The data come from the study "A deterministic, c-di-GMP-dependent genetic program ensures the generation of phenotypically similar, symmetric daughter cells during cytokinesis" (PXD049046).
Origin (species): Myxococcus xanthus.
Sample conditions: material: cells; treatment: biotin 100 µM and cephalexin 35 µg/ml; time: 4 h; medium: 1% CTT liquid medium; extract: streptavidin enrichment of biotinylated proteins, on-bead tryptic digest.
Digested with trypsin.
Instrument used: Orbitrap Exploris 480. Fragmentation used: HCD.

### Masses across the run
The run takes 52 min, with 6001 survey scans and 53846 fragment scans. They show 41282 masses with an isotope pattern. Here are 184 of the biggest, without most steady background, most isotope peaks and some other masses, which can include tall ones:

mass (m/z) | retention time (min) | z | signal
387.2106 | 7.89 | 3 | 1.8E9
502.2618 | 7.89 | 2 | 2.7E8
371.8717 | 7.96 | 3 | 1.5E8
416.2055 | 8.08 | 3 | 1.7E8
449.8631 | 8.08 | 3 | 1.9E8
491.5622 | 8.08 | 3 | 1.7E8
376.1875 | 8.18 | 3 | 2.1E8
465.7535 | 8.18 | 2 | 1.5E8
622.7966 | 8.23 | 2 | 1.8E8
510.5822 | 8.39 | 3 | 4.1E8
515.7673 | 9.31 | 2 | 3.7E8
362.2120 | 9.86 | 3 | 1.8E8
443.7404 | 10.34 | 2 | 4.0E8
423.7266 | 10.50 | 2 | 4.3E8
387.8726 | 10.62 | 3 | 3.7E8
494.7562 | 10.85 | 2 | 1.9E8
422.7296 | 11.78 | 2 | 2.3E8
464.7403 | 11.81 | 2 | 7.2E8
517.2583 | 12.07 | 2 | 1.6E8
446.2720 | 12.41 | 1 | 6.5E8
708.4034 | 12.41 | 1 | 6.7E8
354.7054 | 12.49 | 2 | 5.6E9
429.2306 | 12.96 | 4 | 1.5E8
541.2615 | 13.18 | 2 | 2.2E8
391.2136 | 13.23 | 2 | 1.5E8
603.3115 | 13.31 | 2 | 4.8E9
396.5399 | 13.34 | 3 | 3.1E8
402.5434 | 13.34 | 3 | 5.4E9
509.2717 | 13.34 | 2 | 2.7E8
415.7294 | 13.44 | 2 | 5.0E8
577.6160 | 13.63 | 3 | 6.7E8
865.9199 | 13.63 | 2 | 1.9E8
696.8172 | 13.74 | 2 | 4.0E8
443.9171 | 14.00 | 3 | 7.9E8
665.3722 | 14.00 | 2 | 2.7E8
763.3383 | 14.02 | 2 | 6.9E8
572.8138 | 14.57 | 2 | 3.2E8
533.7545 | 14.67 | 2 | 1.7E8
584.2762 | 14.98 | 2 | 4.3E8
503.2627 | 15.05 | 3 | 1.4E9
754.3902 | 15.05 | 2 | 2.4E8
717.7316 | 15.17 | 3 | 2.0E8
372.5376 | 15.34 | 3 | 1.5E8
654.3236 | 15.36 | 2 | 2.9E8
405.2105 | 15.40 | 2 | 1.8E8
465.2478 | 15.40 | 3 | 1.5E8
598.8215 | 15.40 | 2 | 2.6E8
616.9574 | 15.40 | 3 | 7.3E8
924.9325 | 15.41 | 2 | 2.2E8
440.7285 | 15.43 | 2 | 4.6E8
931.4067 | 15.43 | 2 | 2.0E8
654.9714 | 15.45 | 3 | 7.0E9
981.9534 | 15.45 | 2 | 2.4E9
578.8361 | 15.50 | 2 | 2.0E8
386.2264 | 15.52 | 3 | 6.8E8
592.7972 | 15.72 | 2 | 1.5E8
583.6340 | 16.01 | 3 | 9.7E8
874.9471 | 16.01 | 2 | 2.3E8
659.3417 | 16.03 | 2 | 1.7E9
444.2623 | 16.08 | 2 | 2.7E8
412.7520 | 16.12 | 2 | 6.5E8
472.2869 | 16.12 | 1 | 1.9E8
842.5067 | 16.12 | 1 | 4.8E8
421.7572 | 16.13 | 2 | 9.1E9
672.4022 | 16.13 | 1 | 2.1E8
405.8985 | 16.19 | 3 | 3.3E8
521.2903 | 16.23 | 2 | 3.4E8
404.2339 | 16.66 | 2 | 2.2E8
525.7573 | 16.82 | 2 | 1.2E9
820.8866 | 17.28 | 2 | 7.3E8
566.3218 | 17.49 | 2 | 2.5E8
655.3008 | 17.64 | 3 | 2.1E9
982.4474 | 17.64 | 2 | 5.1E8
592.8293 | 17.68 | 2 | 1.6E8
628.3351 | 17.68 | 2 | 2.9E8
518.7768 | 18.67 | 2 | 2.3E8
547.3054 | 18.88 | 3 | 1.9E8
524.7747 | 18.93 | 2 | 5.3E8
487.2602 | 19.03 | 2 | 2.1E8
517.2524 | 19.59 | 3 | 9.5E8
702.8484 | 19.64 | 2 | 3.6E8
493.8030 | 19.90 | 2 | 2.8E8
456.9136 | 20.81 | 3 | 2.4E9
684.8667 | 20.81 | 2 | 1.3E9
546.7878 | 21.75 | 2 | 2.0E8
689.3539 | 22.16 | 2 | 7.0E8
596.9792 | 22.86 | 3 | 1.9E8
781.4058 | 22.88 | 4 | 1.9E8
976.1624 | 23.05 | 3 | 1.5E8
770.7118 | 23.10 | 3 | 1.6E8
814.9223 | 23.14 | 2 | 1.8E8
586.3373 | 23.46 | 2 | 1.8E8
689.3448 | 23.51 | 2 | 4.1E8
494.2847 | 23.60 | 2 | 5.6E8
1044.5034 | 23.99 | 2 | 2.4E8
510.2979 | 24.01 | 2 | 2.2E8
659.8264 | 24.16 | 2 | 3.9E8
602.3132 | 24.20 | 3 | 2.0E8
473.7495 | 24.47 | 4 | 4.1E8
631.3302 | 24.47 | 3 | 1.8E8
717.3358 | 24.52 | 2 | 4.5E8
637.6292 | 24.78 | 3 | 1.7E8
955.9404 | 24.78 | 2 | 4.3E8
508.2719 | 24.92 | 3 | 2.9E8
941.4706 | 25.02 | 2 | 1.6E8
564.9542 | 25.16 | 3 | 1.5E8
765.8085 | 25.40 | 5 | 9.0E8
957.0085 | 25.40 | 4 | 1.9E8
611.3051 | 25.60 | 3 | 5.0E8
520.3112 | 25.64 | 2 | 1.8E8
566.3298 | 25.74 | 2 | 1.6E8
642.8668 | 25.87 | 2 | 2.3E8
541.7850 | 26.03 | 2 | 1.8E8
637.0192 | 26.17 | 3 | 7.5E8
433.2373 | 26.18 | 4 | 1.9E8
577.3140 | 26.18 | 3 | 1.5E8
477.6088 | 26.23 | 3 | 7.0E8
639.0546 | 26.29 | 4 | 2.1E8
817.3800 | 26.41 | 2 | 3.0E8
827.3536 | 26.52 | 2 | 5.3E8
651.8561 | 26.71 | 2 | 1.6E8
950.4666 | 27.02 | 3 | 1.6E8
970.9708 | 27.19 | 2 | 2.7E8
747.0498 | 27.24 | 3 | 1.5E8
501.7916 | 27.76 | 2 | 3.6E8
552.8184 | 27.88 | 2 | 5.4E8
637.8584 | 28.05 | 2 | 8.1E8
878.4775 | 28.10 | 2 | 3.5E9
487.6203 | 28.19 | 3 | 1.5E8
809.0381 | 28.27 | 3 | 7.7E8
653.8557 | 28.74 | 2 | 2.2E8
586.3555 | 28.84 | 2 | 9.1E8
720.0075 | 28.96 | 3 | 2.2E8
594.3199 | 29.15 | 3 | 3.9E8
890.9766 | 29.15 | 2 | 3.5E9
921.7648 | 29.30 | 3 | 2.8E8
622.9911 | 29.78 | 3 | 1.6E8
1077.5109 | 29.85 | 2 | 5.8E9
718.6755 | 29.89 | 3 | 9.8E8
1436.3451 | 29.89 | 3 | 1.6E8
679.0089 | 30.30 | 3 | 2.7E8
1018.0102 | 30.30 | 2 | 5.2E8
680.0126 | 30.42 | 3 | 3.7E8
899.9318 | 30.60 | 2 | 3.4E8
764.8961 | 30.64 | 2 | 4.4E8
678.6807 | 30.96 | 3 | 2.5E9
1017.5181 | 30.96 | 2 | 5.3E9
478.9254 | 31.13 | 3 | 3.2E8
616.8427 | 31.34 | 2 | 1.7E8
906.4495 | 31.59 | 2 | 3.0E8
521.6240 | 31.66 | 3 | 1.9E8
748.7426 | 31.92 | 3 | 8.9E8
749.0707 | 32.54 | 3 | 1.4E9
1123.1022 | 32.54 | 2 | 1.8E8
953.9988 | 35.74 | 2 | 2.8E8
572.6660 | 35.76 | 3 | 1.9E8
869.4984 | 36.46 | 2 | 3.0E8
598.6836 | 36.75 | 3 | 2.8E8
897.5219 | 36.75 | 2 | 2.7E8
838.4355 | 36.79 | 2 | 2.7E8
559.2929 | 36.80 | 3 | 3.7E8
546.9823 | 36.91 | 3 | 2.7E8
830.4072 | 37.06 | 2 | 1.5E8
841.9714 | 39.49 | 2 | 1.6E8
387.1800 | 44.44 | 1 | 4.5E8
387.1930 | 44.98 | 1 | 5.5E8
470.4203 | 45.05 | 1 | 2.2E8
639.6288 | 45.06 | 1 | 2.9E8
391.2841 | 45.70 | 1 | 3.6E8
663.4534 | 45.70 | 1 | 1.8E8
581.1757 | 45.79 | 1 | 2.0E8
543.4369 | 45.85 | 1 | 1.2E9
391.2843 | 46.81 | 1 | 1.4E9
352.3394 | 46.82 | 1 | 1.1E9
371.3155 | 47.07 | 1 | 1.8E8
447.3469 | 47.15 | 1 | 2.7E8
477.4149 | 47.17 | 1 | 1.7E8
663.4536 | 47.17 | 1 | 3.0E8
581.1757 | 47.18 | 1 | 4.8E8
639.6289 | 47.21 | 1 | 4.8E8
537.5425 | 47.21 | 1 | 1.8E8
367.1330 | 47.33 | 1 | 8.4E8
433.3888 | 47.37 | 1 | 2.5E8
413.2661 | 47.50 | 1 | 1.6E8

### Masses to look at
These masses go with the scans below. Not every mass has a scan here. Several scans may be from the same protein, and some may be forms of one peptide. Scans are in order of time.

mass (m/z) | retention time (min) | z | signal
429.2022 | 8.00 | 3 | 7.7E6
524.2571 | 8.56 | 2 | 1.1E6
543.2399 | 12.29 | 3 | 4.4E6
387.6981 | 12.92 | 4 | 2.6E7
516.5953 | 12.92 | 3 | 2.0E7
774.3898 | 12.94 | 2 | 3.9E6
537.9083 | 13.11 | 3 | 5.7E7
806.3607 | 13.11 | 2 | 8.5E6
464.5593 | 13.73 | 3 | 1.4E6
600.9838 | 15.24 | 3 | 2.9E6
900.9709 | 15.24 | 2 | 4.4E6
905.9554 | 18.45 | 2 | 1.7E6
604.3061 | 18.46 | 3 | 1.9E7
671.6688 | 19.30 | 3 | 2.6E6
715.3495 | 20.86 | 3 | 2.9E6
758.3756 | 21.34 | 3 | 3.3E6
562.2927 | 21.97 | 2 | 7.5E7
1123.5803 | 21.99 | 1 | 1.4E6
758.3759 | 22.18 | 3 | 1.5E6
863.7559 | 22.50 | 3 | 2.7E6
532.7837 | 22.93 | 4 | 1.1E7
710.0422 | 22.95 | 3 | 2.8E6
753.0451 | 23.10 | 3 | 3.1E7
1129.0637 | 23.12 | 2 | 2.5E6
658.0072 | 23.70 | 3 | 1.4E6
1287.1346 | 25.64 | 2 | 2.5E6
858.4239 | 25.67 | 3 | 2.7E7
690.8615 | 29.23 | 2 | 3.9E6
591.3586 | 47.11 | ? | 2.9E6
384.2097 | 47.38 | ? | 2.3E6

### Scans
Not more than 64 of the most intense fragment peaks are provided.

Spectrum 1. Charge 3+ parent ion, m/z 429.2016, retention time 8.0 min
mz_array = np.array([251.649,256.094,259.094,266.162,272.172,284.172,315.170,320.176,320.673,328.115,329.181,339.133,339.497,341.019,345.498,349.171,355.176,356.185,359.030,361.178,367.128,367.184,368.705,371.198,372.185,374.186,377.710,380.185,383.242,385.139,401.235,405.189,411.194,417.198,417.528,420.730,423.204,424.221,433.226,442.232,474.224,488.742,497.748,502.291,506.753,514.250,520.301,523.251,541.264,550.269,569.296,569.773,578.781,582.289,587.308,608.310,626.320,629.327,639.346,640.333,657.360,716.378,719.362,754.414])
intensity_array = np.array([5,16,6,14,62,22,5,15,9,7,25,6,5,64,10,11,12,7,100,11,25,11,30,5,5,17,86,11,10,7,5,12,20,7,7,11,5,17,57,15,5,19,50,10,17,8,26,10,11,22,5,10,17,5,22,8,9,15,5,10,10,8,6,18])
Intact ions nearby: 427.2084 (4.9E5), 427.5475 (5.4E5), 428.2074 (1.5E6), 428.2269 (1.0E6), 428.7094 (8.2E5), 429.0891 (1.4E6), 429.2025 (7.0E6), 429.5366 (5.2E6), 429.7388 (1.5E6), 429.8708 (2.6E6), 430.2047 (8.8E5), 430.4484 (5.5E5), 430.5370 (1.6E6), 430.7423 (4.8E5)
Peak assignments: 256.094 b3-H2O | 259.094 internal EE | 266.162 y2-H2O | 284.172 y2 | 320.673 y5-NH3++ | 329.181 y5++ | 367.184 y9+++ | 377.710 y6++ | 383.242 y3 | 385.139 b4-H2O | 423.204 p-H2O+++ | 433.226 y7-H2O++ | 442.232 y7++ | 497.748 y8-H2O++ | 502.291 y4-H2O | 506.753 y8++ | 520.301 y4 | 541.264 y9-H2O++ | 550.269 y9++ | 569.773 y10-H2O++ | 578.781 y10++ | 608.310 internal PHHVH | 640.333 y5-NH3 | 657.360 y5 | 754.414 y6
Best candidate: EGSEEPHHVHK, 0.99
Protein: NADH-quinone oxidoreductase subunit I (nuoI, Q1D8T0)

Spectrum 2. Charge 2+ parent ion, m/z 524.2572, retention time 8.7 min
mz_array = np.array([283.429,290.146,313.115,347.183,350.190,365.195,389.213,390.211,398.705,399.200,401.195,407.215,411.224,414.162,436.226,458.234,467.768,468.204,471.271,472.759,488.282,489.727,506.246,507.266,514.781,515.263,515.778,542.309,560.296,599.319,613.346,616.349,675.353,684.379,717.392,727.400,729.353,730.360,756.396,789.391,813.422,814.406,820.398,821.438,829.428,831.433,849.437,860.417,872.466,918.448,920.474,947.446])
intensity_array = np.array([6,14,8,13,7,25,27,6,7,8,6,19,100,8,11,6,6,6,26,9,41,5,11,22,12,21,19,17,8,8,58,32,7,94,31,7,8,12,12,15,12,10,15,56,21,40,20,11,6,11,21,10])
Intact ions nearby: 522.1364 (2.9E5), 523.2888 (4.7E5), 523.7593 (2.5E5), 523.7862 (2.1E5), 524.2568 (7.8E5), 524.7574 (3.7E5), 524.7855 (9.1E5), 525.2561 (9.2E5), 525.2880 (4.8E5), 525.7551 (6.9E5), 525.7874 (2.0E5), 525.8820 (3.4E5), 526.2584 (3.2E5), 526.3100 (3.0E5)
Peak assignments: 290.146 y2 | 313.115 b3-H2O | 350.190 y6-H2O++ | 389.213 y3 | 407.215 y7-H2O++ | 414.162 b4-H2O | 458.234 y8-NH3++ | 488.282 y4 | 599.319 y5-NH3 | 616.349 y5 | 717.392 y6 | 813.422 y7-H2O | 814.406 y7-NH3 | 831.433 y7
Best candidate: DTNTQVVDR, 0.99
Protein: NADH-quinone oxidoreductase subunit I (nuoI, Q1D8T0)
Probable second peptide in the scan: NLHAAAPAGAR [z=2] - 365.195 b3 | 471.271 y5 | 507.266 b5 | 542.309 y6 | 613.346 y7 | 684.379 y8 | 821.438 y9

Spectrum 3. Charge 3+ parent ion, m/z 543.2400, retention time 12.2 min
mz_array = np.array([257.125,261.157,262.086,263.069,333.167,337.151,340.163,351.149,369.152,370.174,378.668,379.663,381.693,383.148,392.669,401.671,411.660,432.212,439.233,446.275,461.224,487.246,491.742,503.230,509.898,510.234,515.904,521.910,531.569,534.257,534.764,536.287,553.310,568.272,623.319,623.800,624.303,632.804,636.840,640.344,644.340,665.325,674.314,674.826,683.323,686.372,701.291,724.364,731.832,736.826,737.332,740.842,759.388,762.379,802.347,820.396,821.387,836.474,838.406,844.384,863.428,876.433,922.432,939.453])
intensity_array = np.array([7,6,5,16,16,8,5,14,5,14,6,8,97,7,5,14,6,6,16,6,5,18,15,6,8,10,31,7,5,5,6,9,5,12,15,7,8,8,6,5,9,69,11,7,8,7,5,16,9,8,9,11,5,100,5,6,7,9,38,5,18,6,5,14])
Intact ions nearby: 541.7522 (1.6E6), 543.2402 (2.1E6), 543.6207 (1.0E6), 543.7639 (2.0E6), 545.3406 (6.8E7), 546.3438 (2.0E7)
Peak assignments: 263.069 b2 | 333.167 y5++ | 340.163 internal THT | 381.693 y6++ | 383.148 b6++ | 432.212 y7++ | 439.233 y3 | 491.742 y8-H2O++ | 521.910 p-CH4SO+++ | 568.272 y4 | 623.800 y10-H2O++ | 624.303 y10-H2O++ isotope | 632.804 y10++ | 665.325 y5 | 674.314 y11-H2O++ | 683.323 y11++ | 701.291 b6-CH4SO | 731.832 y12-H2O++ | 740.842 y12++ | 762.379 y6 | 863.428 y7
Best candidate: M(+15.99)DTYTHTPPEYTR, 0.99
Protein: NADH-quinone oxidoreductase subunit I (nuoI, Q1D8T0)

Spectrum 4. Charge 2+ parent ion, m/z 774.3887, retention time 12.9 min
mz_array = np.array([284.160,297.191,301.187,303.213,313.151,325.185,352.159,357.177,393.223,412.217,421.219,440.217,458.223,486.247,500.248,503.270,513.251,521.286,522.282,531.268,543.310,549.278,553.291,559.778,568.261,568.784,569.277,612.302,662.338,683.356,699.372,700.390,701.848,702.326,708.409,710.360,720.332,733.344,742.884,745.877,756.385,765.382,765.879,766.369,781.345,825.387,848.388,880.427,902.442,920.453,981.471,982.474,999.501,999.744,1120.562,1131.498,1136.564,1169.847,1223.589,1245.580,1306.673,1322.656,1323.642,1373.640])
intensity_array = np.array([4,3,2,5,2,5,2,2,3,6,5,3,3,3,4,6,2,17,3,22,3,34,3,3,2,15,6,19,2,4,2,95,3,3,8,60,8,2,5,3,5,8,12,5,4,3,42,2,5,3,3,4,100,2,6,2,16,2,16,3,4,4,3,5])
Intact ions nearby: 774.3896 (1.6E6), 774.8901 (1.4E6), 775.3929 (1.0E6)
Peak assignments: 284.160 internal PVS | 297.191 a4 | 303.213 y2 | 325.185 b4 | 412.217 b5 | 421.219 internal PVSH | 500.248 y8++ | 521.286 a6 | 531.268 b6-H2O | 549.278 b6 | 559.778 y9-H2O++ | 568.784 y9++ | 612.302 y10++ | 683.356 y5-NH3 | 700.390 y5 | 701.848 y12-NH3++ | 710.360 y12++ | 745.877 y13++ | 765.382 p-H2O++ | 765.879 p-NH3++ | 848.388 b9 | 902.442 y7 | 981.471 y8-H2O | 982.474 y8-NH3 | 999.501 y8 | 1136.564 y9 | 1223.589 y10 | 1245.580 b12 | 1322.656 y11 | 1373.640 b13
Best candidate: GAPVSHPSDPWNKR, 0.99
Protein: NADH-quinone oxidoreductase subunit I (nuoI, Q1D8T0)

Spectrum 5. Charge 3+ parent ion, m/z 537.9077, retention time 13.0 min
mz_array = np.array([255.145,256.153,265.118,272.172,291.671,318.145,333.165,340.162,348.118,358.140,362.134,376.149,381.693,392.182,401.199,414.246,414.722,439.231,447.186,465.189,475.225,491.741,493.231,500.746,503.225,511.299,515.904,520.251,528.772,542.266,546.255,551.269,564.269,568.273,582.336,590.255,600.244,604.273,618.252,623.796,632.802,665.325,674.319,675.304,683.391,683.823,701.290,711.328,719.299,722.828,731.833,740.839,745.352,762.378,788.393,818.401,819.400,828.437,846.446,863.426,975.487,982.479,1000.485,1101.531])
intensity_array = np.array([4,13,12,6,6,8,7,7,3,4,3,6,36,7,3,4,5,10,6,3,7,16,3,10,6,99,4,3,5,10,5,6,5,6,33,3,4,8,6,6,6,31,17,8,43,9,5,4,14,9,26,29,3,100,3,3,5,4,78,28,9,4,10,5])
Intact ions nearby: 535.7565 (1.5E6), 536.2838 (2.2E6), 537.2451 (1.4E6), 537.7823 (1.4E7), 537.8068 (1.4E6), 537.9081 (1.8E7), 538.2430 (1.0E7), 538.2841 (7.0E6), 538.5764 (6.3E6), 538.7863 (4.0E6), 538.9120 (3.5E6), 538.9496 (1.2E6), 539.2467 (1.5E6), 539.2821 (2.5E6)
Relative to scan 3, this peptide measures about 16.00 Da lighter. The peaks in common include scan 3's y4, y5, y5++, y6, y6++, y7, y10++ and y12++.
Peak assignments: 265.118 internal TY | 333.165 y5++ | 340.162 internal THT | 381.693 y6++ | 439.231 y3 | 491.741 y8-H2O++ | 500.746 y8++ | 503.225 internal TYTH | 542.266 y9-H2O++ | 551.269 y9++ | 568.273 y4 | 623.796 y10-H2O++ | 632.802 y10++ | 665.325 y5 | 674.319 y11-H2O++ | 719.299 b12++ | 731.833 y12-H2O++ | 740.839 y12++ | 745.352 y6-NH3 | 762.378 y6 | 863.426 y7 | 982.479 y8-H2O | 1000.485 y8 | 1101.531 y9
Best candidate: MDTYTHTPPEYTR, 0.99
Protein: NADH-quinone oxidoreductase subunit I (nuoI, Q1D8T0)

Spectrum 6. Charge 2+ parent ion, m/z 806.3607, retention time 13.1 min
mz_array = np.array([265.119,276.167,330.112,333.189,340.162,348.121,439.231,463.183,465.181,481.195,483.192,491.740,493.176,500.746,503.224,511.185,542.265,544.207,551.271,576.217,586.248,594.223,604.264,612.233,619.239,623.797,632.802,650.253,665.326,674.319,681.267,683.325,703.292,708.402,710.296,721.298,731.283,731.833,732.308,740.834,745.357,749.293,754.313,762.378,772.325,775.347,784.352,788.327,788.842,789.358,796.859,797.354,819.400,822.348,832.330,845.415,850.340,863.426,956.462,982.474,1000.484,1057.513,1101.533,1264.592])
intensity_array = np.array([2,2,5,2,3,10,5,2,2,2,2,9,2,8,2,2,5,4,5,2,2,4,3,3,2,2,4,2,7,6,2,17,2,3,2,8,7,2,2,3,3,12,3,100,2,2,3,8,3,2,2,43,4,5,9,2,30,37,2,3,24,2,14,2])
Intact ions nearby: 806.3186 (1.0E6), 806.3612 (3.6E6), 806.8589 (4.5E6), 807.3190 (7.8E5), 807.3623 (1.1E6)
Same neutral mass as scan 5, at another charge and at about the same time. The peaks in common include that scan's y6, y7, y8, y8++, y9, y9++, y10++ and y12++.
Peak assignments: 265.119 internal TY | 276.167 y2 | 330.112 b3-H2O | 340.162 internal THT | 348.121 b3 | 439.231 y3 | 481.195 internal DTYT | 483.192 a4 | 491.740 y8-H2O++ | 493.176 b4-H2O | 500.746 y8++ | 503.224 internal TYTH | 511.185 b4 | 542.265 y9-H2O++ | 551.271 y9++ | 594.223 b5-H2O | 612.233 b5 | 623.797 y10-H2O++ | 632.802 y10++ | 665.326 y5 | 674.319 y11-H2O++ | 683.325 y11++ | 710.296 b12-H2O++ | 721.298 a6 | 731.283 b6-H2O | 731.833 y12-H2O++ | 740.834 y12++ | 745.357 y6-NH3 | 749.293 b6 | 762.378 y6 | 797.354 p-H2O++ | 822.348 a7 | 832.330 b7-H2O | 845.415 y7-H2O | 850.340 b7 | 863.426 y7 | 982.474 y8-H2O | 1000.484 y8 | 1101.533 y9 | 1264.592 y10
Best candidate: MDTYTHTPPEYTR, 0.99
Protein: NADH-quinone oxidoreductase subunit I (nuoI, Q1D8T0)

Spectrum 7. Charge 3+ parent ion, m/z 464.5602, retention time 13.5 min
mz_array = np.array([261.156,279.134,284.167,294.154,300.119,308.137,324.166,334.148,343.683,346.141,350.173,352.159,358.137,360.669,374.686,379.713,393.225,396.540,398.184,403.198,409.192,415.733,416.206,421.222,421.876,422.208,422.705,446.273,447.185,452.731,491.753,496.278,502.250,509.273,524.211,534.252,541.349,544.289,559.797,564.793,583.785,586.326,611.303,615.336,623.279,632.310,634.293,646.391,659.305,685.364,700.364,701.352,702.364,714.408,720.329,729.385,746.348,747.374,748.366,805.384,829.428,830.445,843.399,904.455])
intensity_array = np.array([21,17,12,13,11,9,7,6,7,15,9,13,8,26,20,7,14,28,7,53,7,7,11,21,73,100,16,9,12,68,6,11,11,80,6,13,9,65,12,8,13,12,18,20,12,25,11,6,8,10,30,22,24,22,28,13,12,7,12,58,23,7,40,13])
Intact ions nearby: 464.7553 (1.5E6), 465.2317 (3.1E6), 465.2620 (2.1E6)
Compared with scan 4, the neutral mass is about 156.10 Da lighter. Moved by the same mass, divided by the ion's charge: that scan's y5 to 544.289 (y4 here), y7 to 746.348 (y6 here), y8 to 843.399 (y7 here), y10++ to 534.252 (y9++ here), y12++ to 632.310 (y11++ here).
Peak assignments: 261.156 y2 | 300.119 internal PSD | 324.166 internal VSH | 398.184 internal PWN | 421.222 internal PVSH | 421.876 y11+++ | 422.208 y7++ | 534.252 y9++ | 544.289 y4 | 583.785 y10++ | 623.279 b12++ | 632.310 y11++ | 746.348 y6 | 843.399 y7
Best candidate: GAPVSHPSDPWNK, 0.99
Protein: NADH-quinone oxidoreductase subunit I (nuoI, Q1D8T0)

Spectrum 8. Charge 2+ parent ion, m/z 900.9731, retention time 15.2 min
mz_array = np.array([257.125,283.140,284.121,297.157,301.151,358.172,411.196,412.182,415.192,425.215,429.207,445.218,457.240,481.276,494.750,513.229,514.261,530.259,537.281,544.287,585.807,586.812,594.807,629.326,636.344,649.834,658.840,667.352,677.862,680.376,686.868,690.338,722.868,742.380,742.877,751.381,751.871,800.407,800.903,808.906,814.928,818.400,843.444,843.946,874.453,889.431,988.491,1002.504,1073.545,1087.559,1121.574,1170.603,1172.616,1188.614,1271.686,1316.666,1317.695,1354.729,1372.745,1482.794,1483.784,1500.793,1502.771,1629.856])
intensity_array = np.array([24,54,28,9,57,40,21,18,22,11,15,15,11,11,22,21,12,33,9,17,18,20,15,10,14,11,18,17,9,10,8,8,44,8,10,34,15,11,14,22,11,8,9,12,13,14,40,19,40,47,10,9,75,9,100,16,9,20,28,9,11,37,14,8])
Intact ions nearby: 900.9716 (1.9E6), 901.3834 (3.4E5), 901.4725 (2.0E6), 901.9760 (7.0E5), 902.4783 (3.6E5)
Peak assignments: 257.125 internal QQ | 283.140 y3-H2O | 284.121 y3-NH3 | 297.157 internal PAGA | 301.151 y3 | 358.172 internal TQQ | 411.196 y4-H2O | 412.182 y4-NH3 | 415.192 internal TQQG | 425.215 internal PAGAQ | 429.207 y4 | 457.240 internal VTQQ | 481.276 b6 | 513.229 y5-NH3 | 530.259 y5 | 537.281 b12++ | 586.812 b13++ | 629.326 y6 | 636.344 b14++ | 677.862 b15-H2O++ | 680.376 b8 | 686.868 b15++ | 742.380 b16-NH3++ | 742.877 b16-NH3++ isotope | 751.381 y16-H2O++ | 751.871 y16-NH3++ | 800.407 y17-NH3++ | 800.903 y17-NH3++ isotope | 808.906 y17++ | 814.928 b17++ | 843.444 b18++ | 843.946 b18++ isotope | 874.453 b10 | 1002.504 b11 | 1073.545 b12 | 1121.574 y11 | 1172.616 b13 | 1271.686 b14 | 1354.729 b15-H2O | 1372.745 b15 | 1482.794 b16-H2O | 1483.784 b16-NH3 | 1500.793 b16
Best candidate: ALPAGAQAGHQAVVTQQGP, 0.99
Protein: NADH-quinone oxidoreductase subunit I (nuoI, Q1D8T0)

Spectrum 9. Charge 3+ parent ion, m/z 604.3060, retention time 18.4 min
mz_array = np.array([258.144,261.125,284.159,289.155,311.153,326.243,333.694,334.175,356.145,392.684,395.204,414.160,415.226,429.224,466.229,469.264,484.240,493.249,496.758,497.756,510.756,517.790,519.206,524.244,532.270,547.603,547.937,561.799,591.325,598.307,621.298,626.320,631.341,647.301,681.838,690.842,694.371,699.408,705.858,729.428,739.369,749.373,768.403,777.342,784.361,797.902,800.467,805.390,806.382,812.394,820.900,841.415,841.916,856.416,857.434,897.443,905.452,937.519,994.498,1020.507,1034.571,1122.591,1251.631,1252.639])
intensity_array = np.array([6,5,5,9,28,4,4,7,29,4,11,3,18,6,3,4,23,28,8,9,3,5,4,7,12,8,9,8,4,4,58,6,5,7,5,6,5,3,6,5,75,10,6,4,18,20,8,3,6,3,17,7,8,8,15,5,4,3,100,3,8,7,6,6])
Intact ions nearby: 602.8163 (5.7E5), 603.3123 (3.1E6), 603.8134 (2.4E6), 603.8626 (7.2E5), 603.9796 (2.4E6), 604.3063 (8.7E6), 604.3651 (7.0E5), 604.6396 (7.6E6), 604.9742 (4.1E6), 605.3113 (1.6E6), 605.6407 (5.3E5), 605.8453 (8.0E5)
Peak assignments: 258.144 internal EK | 261.125 internal YP | 311.153 y5++ | 334.175 b3 | 356.145 internal PEE | 392.684 y6++ | 395.204 y3 | 484.240 internal PEEK | 493.249 y12+++ | 497.756 y8++ | 519.206 internal YPEE | 524.244 y4 | 547.603 y13+++ | 547.937 y13+++ isotope | 561.799 y9++ | 598.307 p-H2O+++ | 621.298 y5 | 626.320 y10++ | 681.838 y11-H2O++ | 690.842 y11++ | 694.371 internal PEEKPI | 739.369 y12++ | 784.361 y6 | 812.394 y13-NH3++ | 820.900 y13++ | 856.416 y14++ | 897.443 y7 | 994.498 y8 | 1122.591 y9 | 1251.631 y10 | 1252.639 y10 isotope
Best candidate: VAYPEEKPIYPEGYR, 0.99
Protein: NADH-quinone oxidoreductase subunit I (nuoI, Q1D8T0)

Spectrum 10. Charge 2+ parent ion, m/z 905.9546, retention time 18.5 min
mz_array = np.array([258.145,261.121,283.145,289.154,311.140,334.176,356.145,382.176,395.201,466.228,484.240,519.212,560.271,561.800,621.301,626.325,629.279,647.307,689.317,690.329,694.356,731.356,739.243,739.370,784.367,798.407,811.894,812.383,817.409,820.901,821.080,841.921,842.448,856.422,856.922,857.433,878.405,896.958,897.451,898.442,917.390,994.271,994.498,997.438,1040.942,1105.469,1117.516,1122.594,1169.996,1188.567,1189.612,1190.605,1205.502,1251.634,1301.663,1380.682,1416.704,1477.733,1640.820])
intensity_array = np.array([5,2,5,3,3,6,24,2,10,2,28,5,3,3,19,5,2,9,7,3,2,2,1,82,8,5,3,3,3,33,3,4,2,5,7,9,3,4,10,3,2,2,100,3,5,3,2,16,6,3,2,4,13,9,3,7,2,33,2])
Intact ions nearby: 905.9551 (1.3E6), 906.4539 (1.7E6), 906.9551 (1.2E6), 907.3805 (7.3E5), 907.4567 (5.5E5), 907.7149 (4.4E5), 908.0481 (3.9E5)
The same neutral mass as scan 9, in a different charge state and at about the same time. Shared peaks include scan 9's y8, y9, y9++, y10, y10++, y12++, y13++ and y14++.
Peak assignments: 258.145 internal EK | 261.121 internal YP | 334.176 b3 | 356.145 internal PEE | 395.201 y3 | 484.240 internal PEEK | 519.212 internal YPEE | 560.271 b5 | 561.800 y9++ | 621.301 y5 | 626.325 y10++ | 689.317 b6 | 739.370 y12++ | 784.367 y6 | 811.894 y13-H2O++ | 812.383 y13-NH3++ | 817.409 b7 | 820.901 y13++ | 856.422 y14++ | 856.922 y14++ isotope | 896.958 p-H2O++ | 897.451 y7 | 994.498 y8 | 1122.594 y9 | 1190.605 b10 | 1251.634 y10 | 1380.682 y11 | 1416.704 b12 | 1477.733 y12
Best candidate: VAYPEEKPIYPEGYR, 0.99
Protein: NADH-quinone oxidoreductase subunit I (nuoI, Q1D8T0)

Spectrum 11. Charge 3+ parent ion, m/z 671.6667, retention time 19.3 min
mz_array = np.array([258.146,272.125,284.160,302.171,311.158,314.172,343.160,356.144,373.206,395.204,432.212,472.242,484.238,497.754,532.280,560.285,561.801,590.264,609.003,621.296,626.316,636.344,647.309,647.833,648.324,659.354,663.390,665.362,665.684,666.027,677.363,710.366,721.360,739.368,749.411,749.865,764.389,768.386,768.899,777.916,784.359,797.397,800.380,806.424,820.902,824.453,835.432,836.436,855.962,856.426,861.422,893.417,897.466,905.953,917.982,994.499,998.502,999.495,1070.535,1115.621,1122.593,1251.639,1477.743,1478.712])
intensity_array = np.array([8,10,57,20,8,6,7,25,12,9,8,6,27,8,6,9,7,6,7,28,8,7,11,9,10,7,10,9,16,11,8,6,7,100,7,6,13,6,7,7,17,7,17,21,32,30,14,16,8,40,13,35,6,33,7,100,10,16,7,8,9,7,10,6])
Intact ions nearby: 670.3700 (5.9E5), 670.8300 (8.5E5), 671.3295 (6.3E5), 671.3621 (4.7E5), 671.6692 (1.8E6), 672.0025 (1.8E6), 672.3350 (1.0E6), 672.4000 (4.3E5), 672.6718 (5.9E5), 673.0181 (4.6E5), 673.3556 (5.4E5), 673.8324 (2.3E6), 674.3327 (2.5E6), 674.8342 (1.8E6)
Against scan 9, this peptide measures about 202.08 Da heavier. Shared peaks include scan 9's y8++, y9, y9++, y10, y10++, y12++, y13++ and y14++.
Peak assignments: 258.146 internal EK | 284.160 b3-H2O | 302.171 b3 | 311.158 y5++ | 356.144 internal PEE | 373.206 b4 | 395.204 y3 | 484.238 internal PEEK | 497.754 y8++ | 561.801 y9++ | 621.296 y5 | 626.316 y10++ | 739.368 y12++ | 784.359 y6 | 820.902 y13++ | 856.426 y14++ | 905.953 y15++ | 994.499 y8 | 1122.593 y9 | 1251.639 y10 | 1477.743 y12
Best candidate: TTVAYPEEKPIYPEGYR, 0.99
Protein: NADH-quinone oxidoreductase subunit I (nuoI, Q1D8T0)

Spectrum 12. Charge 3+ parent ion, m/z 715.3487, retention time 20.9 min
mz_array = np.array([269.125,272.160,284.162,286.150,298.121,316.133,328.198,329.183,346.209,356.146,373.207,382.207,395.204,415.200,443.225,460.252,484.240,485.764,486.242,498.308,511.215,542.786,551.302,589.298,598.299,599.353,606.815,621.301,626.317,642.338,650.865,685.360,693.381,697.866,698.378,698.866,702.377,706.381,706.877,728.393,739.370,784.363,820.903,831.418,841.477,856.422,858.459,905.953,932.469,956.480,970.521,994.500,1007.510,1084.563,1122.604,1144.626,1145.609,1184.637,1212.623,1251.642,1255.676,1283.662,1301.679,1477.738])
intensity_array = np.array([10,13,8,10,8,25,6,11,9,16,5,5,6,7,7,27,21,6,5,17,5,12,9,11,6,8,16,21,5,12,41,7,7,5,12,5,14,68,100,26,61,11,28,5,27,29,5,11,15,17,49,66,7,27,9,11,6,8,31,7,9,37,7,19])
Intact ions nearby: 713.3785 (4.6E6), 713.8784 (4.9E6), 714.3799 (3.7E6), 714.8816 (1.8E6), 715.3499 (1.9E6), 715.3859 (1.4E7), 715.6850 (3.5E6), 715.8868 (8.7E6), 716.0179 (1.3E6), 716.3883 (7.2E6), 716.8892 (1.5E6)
Relative to scan 11, the neutral mass is about 131.05 Da heavier. The peaks in common include that scan's y9, y10, y10++, y12, y12++, y13++, y14++ and y15++.
Peak assignments: 272.160 internal TVA | 316.133 b3-H2O | 356.146 internal PEE | 373.207 internal TTVA | 395.204 y3 | 415.200 b4-H2O | 484.240 internal PEEK | 486.242 b5-H2O | 621.301 y5 | 626.317 y10++ | 739.370 y12++ | 784.363 y6 | 820.903 y13++ | 856.422 y14++ | 905.953 y15++ | 956.480 y16++ | 994.500 y8 | 1122.604 y9 | 1251.642 y10 | 1477.738 y12
Best candidate: MTTVAYPEEKPIYPEGYR, 0.99
Protein: NADH-quinone oxidoreductase subunit I (nuoI, Q1D8T0)

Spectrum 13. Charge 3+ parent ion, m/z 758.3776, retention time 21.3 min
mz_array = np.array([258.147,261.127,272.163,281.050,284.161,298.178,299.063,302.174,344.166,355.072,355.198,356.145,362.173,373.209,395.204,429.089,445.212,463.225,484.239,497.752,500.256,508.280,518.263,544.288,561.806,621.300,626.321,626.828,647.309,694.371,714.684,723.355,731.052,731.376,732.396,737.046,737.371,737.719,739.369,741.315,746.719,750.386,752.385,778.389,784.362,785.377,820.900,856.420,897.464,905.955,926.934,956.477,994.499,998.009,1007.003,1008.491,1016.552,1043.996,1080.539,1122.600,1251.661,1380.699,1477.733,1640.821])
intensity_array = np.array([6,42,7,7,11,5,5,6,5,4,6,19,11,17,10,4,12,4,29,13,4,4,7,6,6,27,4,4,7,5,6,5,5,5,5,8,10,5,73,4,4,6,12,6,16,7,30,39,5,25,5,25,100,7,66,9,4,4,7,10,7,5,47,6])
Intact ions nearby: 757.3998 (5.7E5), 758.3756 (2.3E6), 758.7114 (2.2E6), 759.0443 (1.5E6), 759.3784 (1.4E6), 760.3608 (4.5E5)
Relative to scan 12, the neutral mass is about 129.09 Da heavier. The peaks in common include scan 12's y9, y10++, y12, y12++, y13++, y14++, y15++ and y16++.
Peak assignments: 258.147 internal EK | 261.127 b2 | 272.163 internal TVA | 284.161 internal TTV-H2O | 298.178 b3-CH4SO | 302.174 internal TTV | 344.166 b3-H2O | 355.198 internal EKP | 356.145 internal PEE | 362.173 b3 | 373.209 internal TTVA | 395.204 y3 | 445.212 b4-H2O | 463.225 b4 | 484.239 internal PEEK | 497.752 y8++ | 561.806 y9++ | 621.300 y5 | 626.321 y10++ | 626.828 y10++ isotope | 732.396 b7-CH4SO | 737.046 p-CH4SO+++ | 739.369 y12++ | 778.389 b7-H2O | 784.362 y6 | 820.900 y13++ | 856.420 y14++ | 905.955 y15++ | 956.477 y16++ | 994.499 y8 | 998.009 y17-H2O++ | 1007.003 y17++ | 1122.600 y9 | 1477.733 y12
Best candidate: LM(+15.99)TTVAYPEEKPIYPEGYR, 0.99
Protein: NADH-quinone oxidoreductase subunit I (nuoI, Q1D8T0)

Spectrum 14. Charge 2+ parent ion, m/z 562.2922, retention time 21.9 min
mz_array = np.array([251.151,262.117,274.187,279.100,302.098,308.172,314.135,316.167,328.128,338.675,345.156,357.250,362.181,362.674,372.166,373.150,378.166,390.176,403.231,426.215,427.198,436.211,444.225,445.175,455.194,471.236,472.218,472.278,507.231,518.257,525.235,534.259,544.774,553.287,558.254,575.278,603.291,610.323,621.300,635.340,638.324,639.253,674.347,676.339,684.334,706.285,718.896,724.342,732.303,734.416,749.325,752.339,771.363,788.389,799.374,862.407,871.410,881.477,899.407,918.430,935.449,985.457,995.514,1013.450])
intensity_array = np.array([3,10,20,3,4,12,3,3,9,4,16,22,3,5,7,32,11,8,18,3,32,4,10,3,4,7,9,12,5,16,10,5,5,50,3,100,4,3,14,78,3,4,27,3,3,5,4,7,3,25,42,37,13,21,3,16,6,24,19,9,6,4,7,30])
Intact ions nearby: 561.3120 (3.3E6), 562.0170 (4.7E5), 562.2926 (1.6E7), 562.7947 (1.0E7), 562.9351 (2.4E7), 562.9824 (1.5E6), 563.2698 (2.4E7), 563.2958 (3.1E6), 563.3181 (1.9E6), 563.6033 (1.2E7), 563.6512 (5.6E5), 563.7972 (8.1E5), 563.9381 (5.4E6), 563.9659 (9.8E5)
Peak assignments: 357.250 y3 | 362.181 a3 | 372.166 b3-H2O | 373.150 b3-NH3 | 378.166 internal VYD | 390.176 b3 | 471.236 b4-H2O | 472.218 b4-NH3 | 472.278 y4 | 525.235 internal FVYD | 553.287 p-H2O++ | 635.340 y5 | 734.416 y6 | 749.325 b6-H2O | 862.407 b7-H2O | 881.477 y7 | 995.514 y8
Best candidate: QNFVYDIPK, 0.99
Protein: NADH-quinone oxidoreductase subunit I (nuoI, Q1D8T0)
Probable second peptide in the scan: IGHPSEMFNVGDEVR [z=3] - 274.187 y2 | 308.172 b3 | 403.231 y3 | 518.257 y4 | 575.278 y5 | 621.300 b6 | 674.347 y6 | 752.339 b7 | 788.389 y7 | 899.407 b8 | 1013.450 b9

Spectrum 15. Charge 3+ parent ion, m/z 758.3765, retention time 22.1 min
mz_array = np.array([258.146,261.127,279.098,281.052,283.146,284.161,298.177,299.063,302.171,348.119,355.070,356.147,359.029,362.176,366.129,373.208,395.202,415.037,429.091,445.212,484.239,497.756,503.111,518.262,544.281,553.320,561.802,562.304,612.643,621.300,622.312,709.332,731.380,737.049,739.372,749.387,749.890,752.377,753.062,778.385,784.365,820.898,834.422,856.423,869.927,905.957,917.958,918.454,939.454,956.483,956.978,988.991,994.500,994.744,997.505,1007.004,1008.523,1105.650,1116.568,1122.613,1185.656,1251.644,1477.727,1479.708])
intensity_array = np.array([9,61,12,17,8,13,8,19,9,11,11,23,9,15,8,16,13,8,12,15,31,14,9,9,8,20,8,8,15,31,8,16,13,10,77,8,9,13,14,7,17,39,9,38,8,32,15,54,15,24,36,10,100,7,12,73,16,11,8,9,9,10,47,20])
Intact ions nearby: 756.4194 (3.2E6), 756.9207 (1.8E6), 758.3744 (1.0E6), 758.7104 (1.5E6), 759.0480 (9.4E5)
The same precursor as scan 13. The peaks in common include scan 13's y9++, y12, y12++, y13++, y14++, y15++, y16++ and y17++.
Peak assignments: 258.146 internal EK | 261.127 b2 | 284.161 internal TTV-H2O | 298.177 b3-CH4SO | 302.171 internal TTV | 356.147 internal PEE | 362.176 b3 | 373.208 internal TTVA | 395.202 y3 | 445.212 b4-H2O | 484.239 internal PEEK | 497.756 y8++ | 544.281 b5-H2O | 561.802 y9++ | 562.304 y9++ isotope | 621.300 y5 | 737.049 p-CH4SO+++ | 739.372 y12++ | 752.377 p-H2O+++ | 778.385 b7-H2O | 784.365 y6 | 820.898 y13++ | 856.423 y14++ | 905.957 y15++ | 956.483 y16++ | 956.978 y16++ isotope | 994.500 y8 | 1007.004 y17++ | 1251.644 y10 | 1477.727 y12
Best candidate: LM(+15.99)TTVAYPEEKPIYPEGYR, 0.99
Protein: NADH-quinone oxidoreductase subunit I (nuoI, Q1D8T0)

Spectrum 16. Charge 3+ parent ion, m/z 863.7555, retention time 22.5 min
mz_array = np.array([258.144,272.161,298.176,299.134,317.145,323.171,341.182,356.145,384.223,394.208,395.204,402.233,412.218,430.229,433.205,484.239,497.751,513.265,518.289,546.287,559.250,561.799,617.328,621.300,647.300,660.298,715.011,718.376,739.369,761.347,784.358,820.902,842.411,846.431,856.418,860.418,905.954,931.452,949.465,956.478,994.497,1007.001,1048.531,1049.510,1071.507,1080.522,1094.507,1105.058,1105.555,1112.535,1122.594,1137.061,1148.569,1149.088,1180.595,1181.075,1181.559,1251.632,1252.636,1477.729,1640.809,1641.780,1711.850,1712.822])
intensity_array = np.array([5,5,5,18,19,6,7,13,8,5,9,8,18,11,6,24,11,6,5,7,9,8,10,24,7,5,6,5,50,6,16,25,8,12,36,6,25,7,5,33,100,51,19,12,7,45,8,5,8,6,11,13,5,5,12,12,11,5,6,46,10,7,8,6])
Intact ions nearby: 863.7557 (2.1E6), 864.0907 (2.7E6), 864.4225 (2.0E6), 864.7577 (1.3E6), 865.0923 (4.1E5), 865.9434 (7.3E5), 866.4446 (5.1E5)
Compared with scan 13, the neutral mass is about 316.13 Da heavier. Recurring here: that scan's y9++, y12, y12++, y13++, y14++, y15++, y16++ and y17++.
Peak assignments: 258.144 internal EK | 272.161 internal ASL | 299.134 b4-H2O | 317.145 b4 | 356.145 internal PEE | 395.204 y3 | 402.233 a5 | 412.218 b5-H2O | 430.229 b5 | 484.239 internal PEEK | 497.751 y8++ | 513.265 b6-CH4SO | 559.250 b6-H2O | 561.799 y9++ | 621.300 y5 | 660.298 b7-H2O | 739.369 y12++ | 761.347 b8-H2O | 784.358 y6 | 820.902 y13++ | 856.418 y14++ | 860.418 b9-H2O | 905.954 y15++ | 931.452 b10-H2O | 949.465 b10 | 956.478 y16++ | 994.497 y8 | 1007.001 y17++ | 1048.531 b11-CH4SO | 1071.507 y18-H2O++ | 1080.522 y18++ | 1094.507 b11-H2O | 1105.058 y19-CH4SO++ | 1105.555 y9-NH3 | 1112.535 b11 | 1122.594 y9 | 1137.061 y19++ | 1251.632 y10 | 1252.636 y10 isotope | 1477.729 y12 | 1640.809 y13 | 1711.850 y14
Best candidate: TGASLM(+15.99)TTVAYPEEKPIYPEGYR, 0.99
Protein: NADH-quinone oxidoreductase subunit I (nuoI, Q1D8T0)

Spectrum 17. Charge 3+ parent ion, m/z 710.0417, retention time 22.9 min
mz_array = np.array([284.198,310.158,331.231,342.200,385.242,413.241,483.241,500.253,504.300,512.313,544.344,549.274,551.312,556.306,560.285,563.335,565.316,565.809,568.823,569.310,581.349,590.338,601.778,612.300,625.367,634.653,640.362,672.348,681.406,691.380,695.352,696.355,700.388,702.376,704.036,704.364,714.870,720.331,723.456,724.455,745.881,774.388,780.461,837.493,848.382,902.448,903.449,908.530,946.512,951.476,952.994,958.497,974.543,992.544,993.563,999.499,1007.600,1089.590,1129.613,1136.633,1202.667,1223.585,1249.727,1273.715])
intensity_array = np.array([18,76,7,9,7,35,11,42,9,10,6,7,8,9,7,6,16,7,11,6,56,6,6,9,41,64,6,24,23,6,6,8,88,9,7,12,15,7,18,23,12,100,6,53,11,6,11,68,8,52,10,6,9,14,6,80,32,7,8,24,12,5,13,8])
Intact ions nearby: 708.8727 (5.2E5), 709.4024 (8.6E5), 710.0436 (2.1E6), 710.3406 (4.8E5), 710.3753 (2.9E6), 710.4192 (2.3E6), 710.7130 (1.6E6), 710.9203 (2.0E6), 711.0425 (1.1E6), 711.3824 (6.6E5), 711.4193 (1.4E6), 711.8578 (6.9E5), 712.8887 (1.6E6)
Compared with scan 4, the neutral mass is about 580.34 Da heavier. The peaks in common include that scan's y5, y7, y8, y8++, y10, y10++ and y13++. Shifted by that mass: scan 4's b6 to 1129.613 (b9 here).
Peak assignments: 483.241 internal K(+226.08)GA | 500.253 y8++ | 556.306 b9-H2O++ | 563.335 b3-H2O | 565.316 b9++ | 581.349 b3 | 612.300 y10++ | 634.653 y15+++ | 672.348 y16+++ | 700.388 y5 | 704.036 p-H2O+++ | 704.364 p-NH3+++ | 714.870 b12++ | 745.881 y13++ | 774.388 y14++ | 902.448 y7 | 951.476 y15++ | 974.543 b8-H2O | 999.499 y8 | 1129.613 b9 | 1223.585 y10
Best candidate: LLK(+226.08)GAPVSHPSDPWNKR, 0.90
Protein: NADH-quinone oxidoreductase subunit I (nuoI, Q1D8T0)

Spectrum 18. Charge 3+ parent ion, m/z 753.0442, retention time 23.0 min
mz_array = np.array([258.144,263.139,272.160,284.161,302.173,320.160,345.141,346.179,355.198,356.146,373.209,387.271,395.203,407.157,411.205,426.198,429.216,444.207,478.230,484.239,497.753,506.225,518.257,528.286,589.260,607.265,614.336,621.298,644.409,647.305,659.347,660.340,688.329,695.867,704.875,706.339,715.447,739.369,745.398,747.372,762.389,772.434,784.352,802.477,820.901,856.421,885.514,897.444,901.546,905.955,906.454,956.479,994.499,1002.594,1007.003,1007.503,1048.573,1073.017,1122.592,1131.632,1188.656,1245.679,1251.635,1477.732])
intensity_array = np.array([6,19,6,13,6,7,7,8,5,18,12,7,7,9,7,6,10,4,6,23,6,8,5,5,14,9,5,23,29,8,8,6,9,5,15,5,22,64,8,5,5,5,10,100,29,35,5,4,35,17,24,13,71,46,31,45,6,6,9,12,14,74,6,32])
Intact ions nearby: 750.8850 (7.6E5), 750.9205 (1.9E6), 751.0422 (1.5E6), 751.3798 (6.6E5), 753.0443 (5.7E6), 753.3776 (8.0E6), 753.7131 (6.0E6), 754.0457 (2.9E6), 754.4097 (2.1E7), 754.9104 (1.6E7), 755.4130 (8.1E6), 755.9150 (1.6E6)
Compared with scan 15, the neutral mass is about 16.00 Da lighter. Recurring here: that scan's y10, y12, y12++, y13++, y14++, y15++, y16++ and y17++. Shifted by that mass: that scan's b3 to 346.179.
Peak assignments: 272.160 internal TVA | 284.161 internal TTV-H2O | 302.173 internal TTV | 346.179 b3 | 355.198 internal EKP | 356.146 internal PEE | 373.209 internal TTVA | 395.203 y3 | 429.216 b4-H2O | 484.239 internal PEEK | 497.753 y8++ | 528.286 b5-H2O | 621.298 y5 | 739.369 y12++ | 747.372 p-NH3+++ | 762.389 b7-H2O | 820.901 y13++ | 856.421 y14++ | 897.444 y7 | 905.955 y15++ | 906.454 y15++ isotope | 956.479 y16++ | 994.499 y8 | 1007.003 y17++ | 1007.503 y17++ isotope | 1122.592 y9 | 1251.635 y10 | 1477.732 y12
Best candidate: LMTTVAYPEEKPIYPEGYR, 0.99
Protein: NADH-quinone oxidoreductase subunit I (nuoI, Q1D8T0)

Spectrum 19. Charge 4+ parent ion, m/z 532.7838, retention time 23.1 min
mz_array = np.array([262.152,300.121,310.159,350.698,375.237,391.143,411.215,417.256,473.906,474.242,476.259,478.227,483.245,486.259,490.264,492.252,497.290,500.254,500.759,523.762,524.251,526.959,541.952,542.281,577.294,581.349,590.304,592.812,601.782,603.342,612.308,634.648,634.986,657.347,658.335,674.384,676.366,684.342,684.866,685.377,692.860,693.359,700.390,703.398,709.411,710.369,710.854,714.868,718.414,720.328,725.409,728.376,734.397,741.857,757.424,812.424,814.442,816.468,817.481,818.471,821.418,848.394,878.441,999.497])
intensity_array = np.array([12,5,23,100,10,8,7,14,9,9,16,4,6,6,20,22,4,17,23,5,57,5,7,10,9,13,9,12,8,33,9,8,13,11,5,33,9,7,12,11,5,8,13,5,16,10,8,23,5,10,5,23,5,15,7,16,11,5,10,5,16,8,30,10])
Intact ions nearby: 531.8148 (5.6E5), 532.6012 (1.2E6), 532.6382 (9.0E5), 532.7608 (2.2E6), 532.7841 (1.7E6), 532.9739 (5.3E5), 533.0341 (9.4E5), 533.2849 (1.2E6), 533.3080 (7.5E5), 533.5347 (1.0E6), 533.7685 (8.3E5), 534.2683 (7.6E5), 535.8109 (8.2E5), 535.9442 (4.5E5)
Same neutral mass as scan 17, in a different charge state and at about the same time. Recurring here: scan 17's b3, b12++, y5, y8, y8++, y10++ and y15+++.
Peak assignments: 300.121 internal PSD | 350.698 y5++ | 417.256 y3 | 473.906 y12+++ | 474.242 y12+++ isotope | 500.254 y8++ | 581.349 b3 | 603.342 y4 | 612.308 y10++ | 634.648 y15+++ | 634.986 y15+++ isotope | 657.347 b11++ | 700.390 y5 | 709.411 b5 | 710.369 y12++ | 714.868 b12++ | 999.497 y8
Best candidate: LLK(+226.08)GAPVSHPSDPWNKR, 0.80
Protein: NADH-quinone oxidoreductase subunit I (nuoI, Q1D8T0), if the peptide is right

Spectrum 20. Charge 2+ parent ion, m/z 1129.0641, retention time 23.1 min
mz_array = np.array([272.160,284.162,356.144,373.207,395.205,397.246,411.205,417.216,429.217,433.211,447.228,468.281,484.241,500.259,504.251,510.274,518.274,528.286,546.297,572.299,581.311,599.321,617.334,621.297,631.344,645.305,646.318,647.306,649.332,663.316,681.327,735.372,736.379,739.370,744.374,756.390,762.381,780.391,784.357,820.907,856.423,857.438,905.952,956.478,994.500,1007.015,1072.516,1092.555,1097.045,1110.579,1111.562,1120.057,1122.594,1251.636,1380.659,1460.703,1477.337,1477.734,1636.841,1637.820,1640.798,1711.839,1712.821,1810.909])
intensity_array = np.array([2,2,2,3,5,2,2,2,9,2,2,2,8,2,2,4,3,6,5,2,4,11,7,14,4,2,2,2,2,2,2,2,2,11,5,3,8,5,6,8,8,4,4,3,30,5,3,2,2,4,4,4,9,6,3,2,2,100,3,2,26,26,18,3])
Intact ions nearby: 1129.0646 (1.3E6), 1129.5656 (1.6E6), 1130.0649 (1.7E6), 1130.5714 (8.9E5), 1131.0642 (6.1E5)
Same neutral mass as scan 18, in a different charge state and at about the same time. Shared peaks include that scan's y10, y12, y12++, y13++, y14++, y15++, y16++ and y17++.
Peak assignments: 272.160 internal TVA | 356.144 internal PEE | 373.207 internal TTVA | 395.205 y3 | 429.217 b4-H2O | 433.211 internal MTTV | 447.228 b4 | 468.281 internal EKPI | 484.241 internal PEEK | 528.286 b5-H2O | 546.297 b5 | 599.321 b6-H2O | 617.334 b6 | 621.297 y5 | 739.370 y12++ | 762.381 b7-H2O | 780.391 b7 | 784.357 y6 | 820.907 y13++ | 856.423 y14++ | 905.952 y15++ | 956.478 y16++ | 994.500 y8 | 1007.015 y17++ | 1072.516 y18++ | 1120.057 p-H2O++ | 1122.594 y9 | 1251.636 y10 | 1380.659 y11 | 1460.703 y12-NH3 | 1477.734 y12 | 1636.841 b14 | 1640.798 y13 | 1711.839 y14 | 1810.909 y15
Best candidate: LMTTVAYPEEKPIYPEGYR, 0.99
Protein: NADH-quinone oxidoreductase subunit I (nuoI, Q1D8T0)

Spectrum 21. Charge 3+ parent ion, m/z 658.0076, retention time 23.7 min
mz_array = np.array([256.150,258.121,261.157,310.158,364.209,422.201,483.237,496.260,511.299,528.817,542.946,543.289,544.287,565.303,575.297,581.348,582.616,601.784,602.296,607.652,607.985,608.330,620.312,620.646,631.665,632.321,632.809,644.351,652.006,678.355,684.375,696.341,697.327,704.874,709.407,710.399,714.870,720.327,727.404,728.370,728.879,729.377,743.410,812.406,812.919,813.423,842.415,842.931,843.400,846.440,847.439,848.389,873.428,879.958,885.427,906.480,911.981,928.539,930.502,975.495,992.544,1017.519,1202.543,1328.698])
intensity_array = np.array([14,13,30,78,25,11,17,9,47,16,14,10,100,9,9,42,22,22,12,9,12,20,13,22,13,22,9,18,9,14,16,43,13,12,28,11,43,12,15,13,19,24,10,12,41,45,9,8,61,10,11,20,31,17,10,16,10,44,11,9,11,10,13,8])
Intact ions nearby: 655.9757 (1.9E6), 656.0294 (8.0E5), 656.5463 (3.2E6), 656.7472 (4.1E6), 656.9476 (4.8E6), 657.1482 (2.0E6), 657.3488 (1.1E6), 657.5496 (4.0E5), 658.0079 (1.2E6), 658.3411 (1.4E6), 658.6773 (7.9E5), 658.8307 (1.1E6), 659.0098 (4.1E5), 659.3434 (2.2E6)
Peak assignments: 261.157 y2 | 422.201 y7++ | 483.237 internal K(+226.08)GA | 544.287 y4 | 581.348 b3 | 582.616 y14+++ | 620.312 y15+++ | 620.646 y15+++ isotope | 652.006 p-H2O+++ | 696.341 y13++ | 709.407 b5 | 714.870 b12++ | 843.400 y7 | 847.439 b14-H2O++ | 873.428 y14++
Best candidate: LLK(+226.08)GAPVSHPSDPWNK, 0.40
Protein: NADH-quinone oxidoreductase subunit I (nuoI, Q1D8T0), if the peptide is right

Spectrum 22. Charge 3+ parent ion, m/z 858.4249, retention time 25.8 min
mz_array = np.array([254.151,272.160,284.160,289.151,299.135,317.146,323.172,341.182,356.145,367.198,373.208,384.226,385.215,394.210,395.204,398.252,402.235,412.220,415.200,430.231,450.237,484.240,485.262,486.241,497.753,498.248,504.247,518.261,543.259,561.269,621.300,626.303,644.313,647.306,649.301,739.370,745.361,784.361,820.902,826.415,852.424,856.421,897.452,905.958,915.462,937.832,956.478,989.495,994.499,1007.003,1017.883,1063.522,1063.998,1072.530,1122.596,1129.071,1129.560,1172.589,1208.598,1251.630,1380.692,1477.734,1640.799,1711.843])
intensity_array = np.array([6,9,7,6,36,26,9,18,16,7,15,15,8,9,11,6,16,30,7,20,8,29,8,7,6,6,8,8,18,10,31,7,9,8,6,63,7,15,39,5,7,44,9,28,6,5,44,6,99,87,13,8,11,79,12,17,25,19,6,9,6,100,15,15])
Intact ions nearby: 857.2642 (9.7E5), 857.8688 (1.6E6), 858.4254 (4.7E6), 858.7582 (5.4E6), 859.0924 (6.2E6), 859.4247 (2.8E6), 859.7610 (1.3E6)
Compared with scan 16, this peptide measures about 15.99 Da lighter. The peaks in common include that scan's y12++, y13, y13++, y14, y14++, y15++, y16++ and y17++. Moved by the same mass, divided by the ion's charge: that scan's y18++ to 1072.530, y19++ to 1129.071.
Peak assignments: 254.151 internal ASL-H2O | 272.160 internal ASL | 289.151 a4 | 299.135 b4-H2O | 317.146 b4 | 356.145 internal PEE | 373.208 internal TTVA | 395.204 y3 | 402.235 a5 | 412.220 b5-H2O | 430.231 b5 | 484.240 internal PEEK | 497.753 y8++ | 543.259 b6-H2O | 561.269 b6 | 621.300 y5 | 644.313 b7-H2O | 739.370 y12++ | 745.361 b8-H2O | 784.361 y6 | 820.902 y13++ | 852.424 p-H2O+++ | 856.421 y14++ | 897.452 y7 | 905.958 y15++ | 915.462 b10-H2O | 956.478 y16++ | 994.499 y8 | 1007.003 y17++ | 1063.522 y18-H2O++ | 1063.998 y18-NH3++ | 1072.530 y18++ | 1122.596 y9 | 1129.071 y19++ | 1172.589 y20++ | 1251.630 y10 | 1380.692 y11 | 1477.734 y12 | 1640.799 y13 | 1711.843 y14
Best candidate: TGASLMTTVAYPEEKPIYPEGYR, 0.99
Protein: NADH-quinone oxidoreductase subunit I (nuoI, Q1D8T0)

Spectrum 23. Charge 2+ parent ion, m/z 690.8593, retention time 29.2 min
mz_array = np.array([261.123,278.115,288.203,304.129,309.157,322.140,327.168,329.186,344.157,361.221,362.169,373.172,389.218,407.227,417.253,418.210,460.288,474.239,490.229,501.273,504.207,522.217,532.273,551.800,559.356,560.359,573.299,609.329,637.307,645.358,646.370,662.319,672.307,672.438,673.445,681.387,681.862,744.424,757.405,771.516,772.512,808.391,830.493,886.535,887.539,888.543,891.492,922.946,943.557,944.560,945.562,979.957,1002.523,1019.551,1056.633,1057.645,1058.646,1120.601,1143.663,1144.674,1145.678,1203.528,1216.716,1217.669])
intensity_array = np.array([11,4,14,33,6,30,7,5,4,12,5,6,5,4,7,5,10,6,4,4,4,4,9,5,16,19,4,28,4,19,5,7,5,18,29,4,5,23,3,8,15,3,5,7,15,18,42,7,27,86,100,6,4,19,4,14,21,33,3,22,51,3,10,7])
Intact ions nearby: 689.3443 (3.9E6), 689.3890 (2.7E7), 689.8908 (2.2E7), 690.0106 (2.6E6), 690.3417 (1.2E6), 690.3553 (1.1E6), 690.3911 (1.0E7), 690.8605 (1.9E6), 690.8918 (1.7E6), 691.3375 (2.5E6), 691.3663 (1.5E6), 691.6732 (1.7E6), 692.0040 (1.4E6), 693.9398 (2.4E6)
Peak assignments: 261.123 b2 | 288.203 y2 | 309.157 internal PTQ-H2O | 327.168 internal PTQ | 344.157 b3-H2O | 362.169 b3 | 490.229 b4 | 501.273 y8-H2O++ | 532.273 y4 | 551.800 y9-H2O++ | 573.299 internal PTQFV | 609.329 y10++ | 645.358 y5 | 681.862 p-H2O++ | 744.424 y6 | 891.492 y7 | 1002.523 y8-NH3 | 1019.551 y8 | 1120.601 y9
Best candidate: YPTQFVIDELR, 0.99
Protein: NADH-quinone oxidoreductase subunit I (nuoI, Q1D8T0)
Probable second peptide in the scan: YASIGDVIVVSVR [z=2] - 322.140 b3 | 361.221 y3 | 460.288 y4 | 559.356 y5 | 672.438 y6 | 886.535 y8 | 943.557 y9 | 1056.633 y10

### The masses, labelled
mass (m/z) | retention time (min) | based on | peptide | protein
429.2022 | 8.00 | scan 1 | EGSEEPHHVHK | nuoI
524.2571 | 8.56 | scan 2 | DTNTQVVDR | nuoI
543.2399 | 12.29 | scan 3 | M(+15.99)DTYTHTPPEYTR | nuoI
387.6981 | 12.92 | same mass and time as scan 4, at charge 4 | GAPVSHPSDPWNKR | nuoI
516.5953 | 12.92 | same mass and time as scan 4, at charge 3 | GAPVSHPSDPWNKR | nuoI
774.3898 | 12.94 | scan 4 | GAPVSHPSDPWNKR | nuoI
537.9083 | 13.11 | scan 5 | MDTYTHTPPEYTR | nuoI
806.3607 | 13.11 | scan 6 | MDTYTHTPPEYTR | nuoI
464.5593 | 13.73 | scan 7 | GAPVSHPSDPWNK | nuoI
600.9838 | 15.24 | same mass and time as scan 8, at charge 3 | ALPAGAQAGHQAVVTQQGP | nuoI
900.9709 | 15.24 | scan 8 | ALPAGAQAGHQAVVTQQGP | nuoI
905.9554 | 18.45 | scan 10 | VAYPEEKPIYPEGYR | nuoI
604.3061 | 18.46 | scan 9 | VAYPEEKPIYPEGYR | nuoI
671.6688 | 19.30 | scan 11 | TTVAYPEEKPIYPEGYR | nuoI
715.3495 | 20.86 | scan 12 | MTTVAYPEEKPIYPEGYR | nuoI
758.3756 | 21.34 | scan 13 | LM(+15.99)TTVAYPEEKPIYPEGYR | nuoI
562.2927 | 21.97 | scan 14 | QNFVYDIPK | nuoI
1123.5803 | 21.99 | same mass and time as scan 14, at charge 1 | QNFVYDIPK | nuoI
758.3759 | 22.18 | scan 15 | LM(+15.99)TTVAYPEEKPIYPEGYR | nuoI
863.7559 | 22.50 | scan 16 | TGASLM(+15.99)TTVAYPEEKPIYPEGYR | nuoI
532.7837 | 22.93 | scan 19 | LLK(+226.08)GAPVSHPSDPWNKR (uncertain) | nuoI, if the peptide is right
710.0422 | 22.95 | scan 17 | LLK(+226.08)GAPVSHPSDPWNKR | nuoI
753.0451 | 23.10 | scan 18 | LMTTVAYPEEKPIYPEGYR | nuoI
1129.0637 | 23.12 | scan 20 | LMTTVAYPEEKPIYPEGYR | nuoI
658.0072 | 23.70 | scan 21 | LLK(+226.08)GAPVSHPSDPWNK (only a guess) | nuoI, if the peptide is right
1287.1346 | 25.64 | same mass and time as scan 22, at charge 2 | TGASLMTTVAYPEEKPIYPEGYR | nuoI
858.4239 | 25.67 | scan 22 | TGASLMTTVAYPEEKPIYPEGYR | nuoI
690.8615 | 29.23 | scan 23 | YPTQFVIDELR | nuoI
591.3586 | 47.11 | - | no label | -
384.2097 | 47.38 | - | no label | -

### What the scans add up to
- Scans 1, 2, 3, 4, 5, 6, 7, 8, 9, 10, 11, 12, 13, 14, 15, 16, 17, 18, 20, 22 and 23: 14 peptides of NADH-quinone oxidoreductase subunit I (nuoI, Q1D8T0). These scans cover residues 42-73, 125-135, 153-202 and 228-246 of its 254 residues. Scans 19 and 21 may belong here too.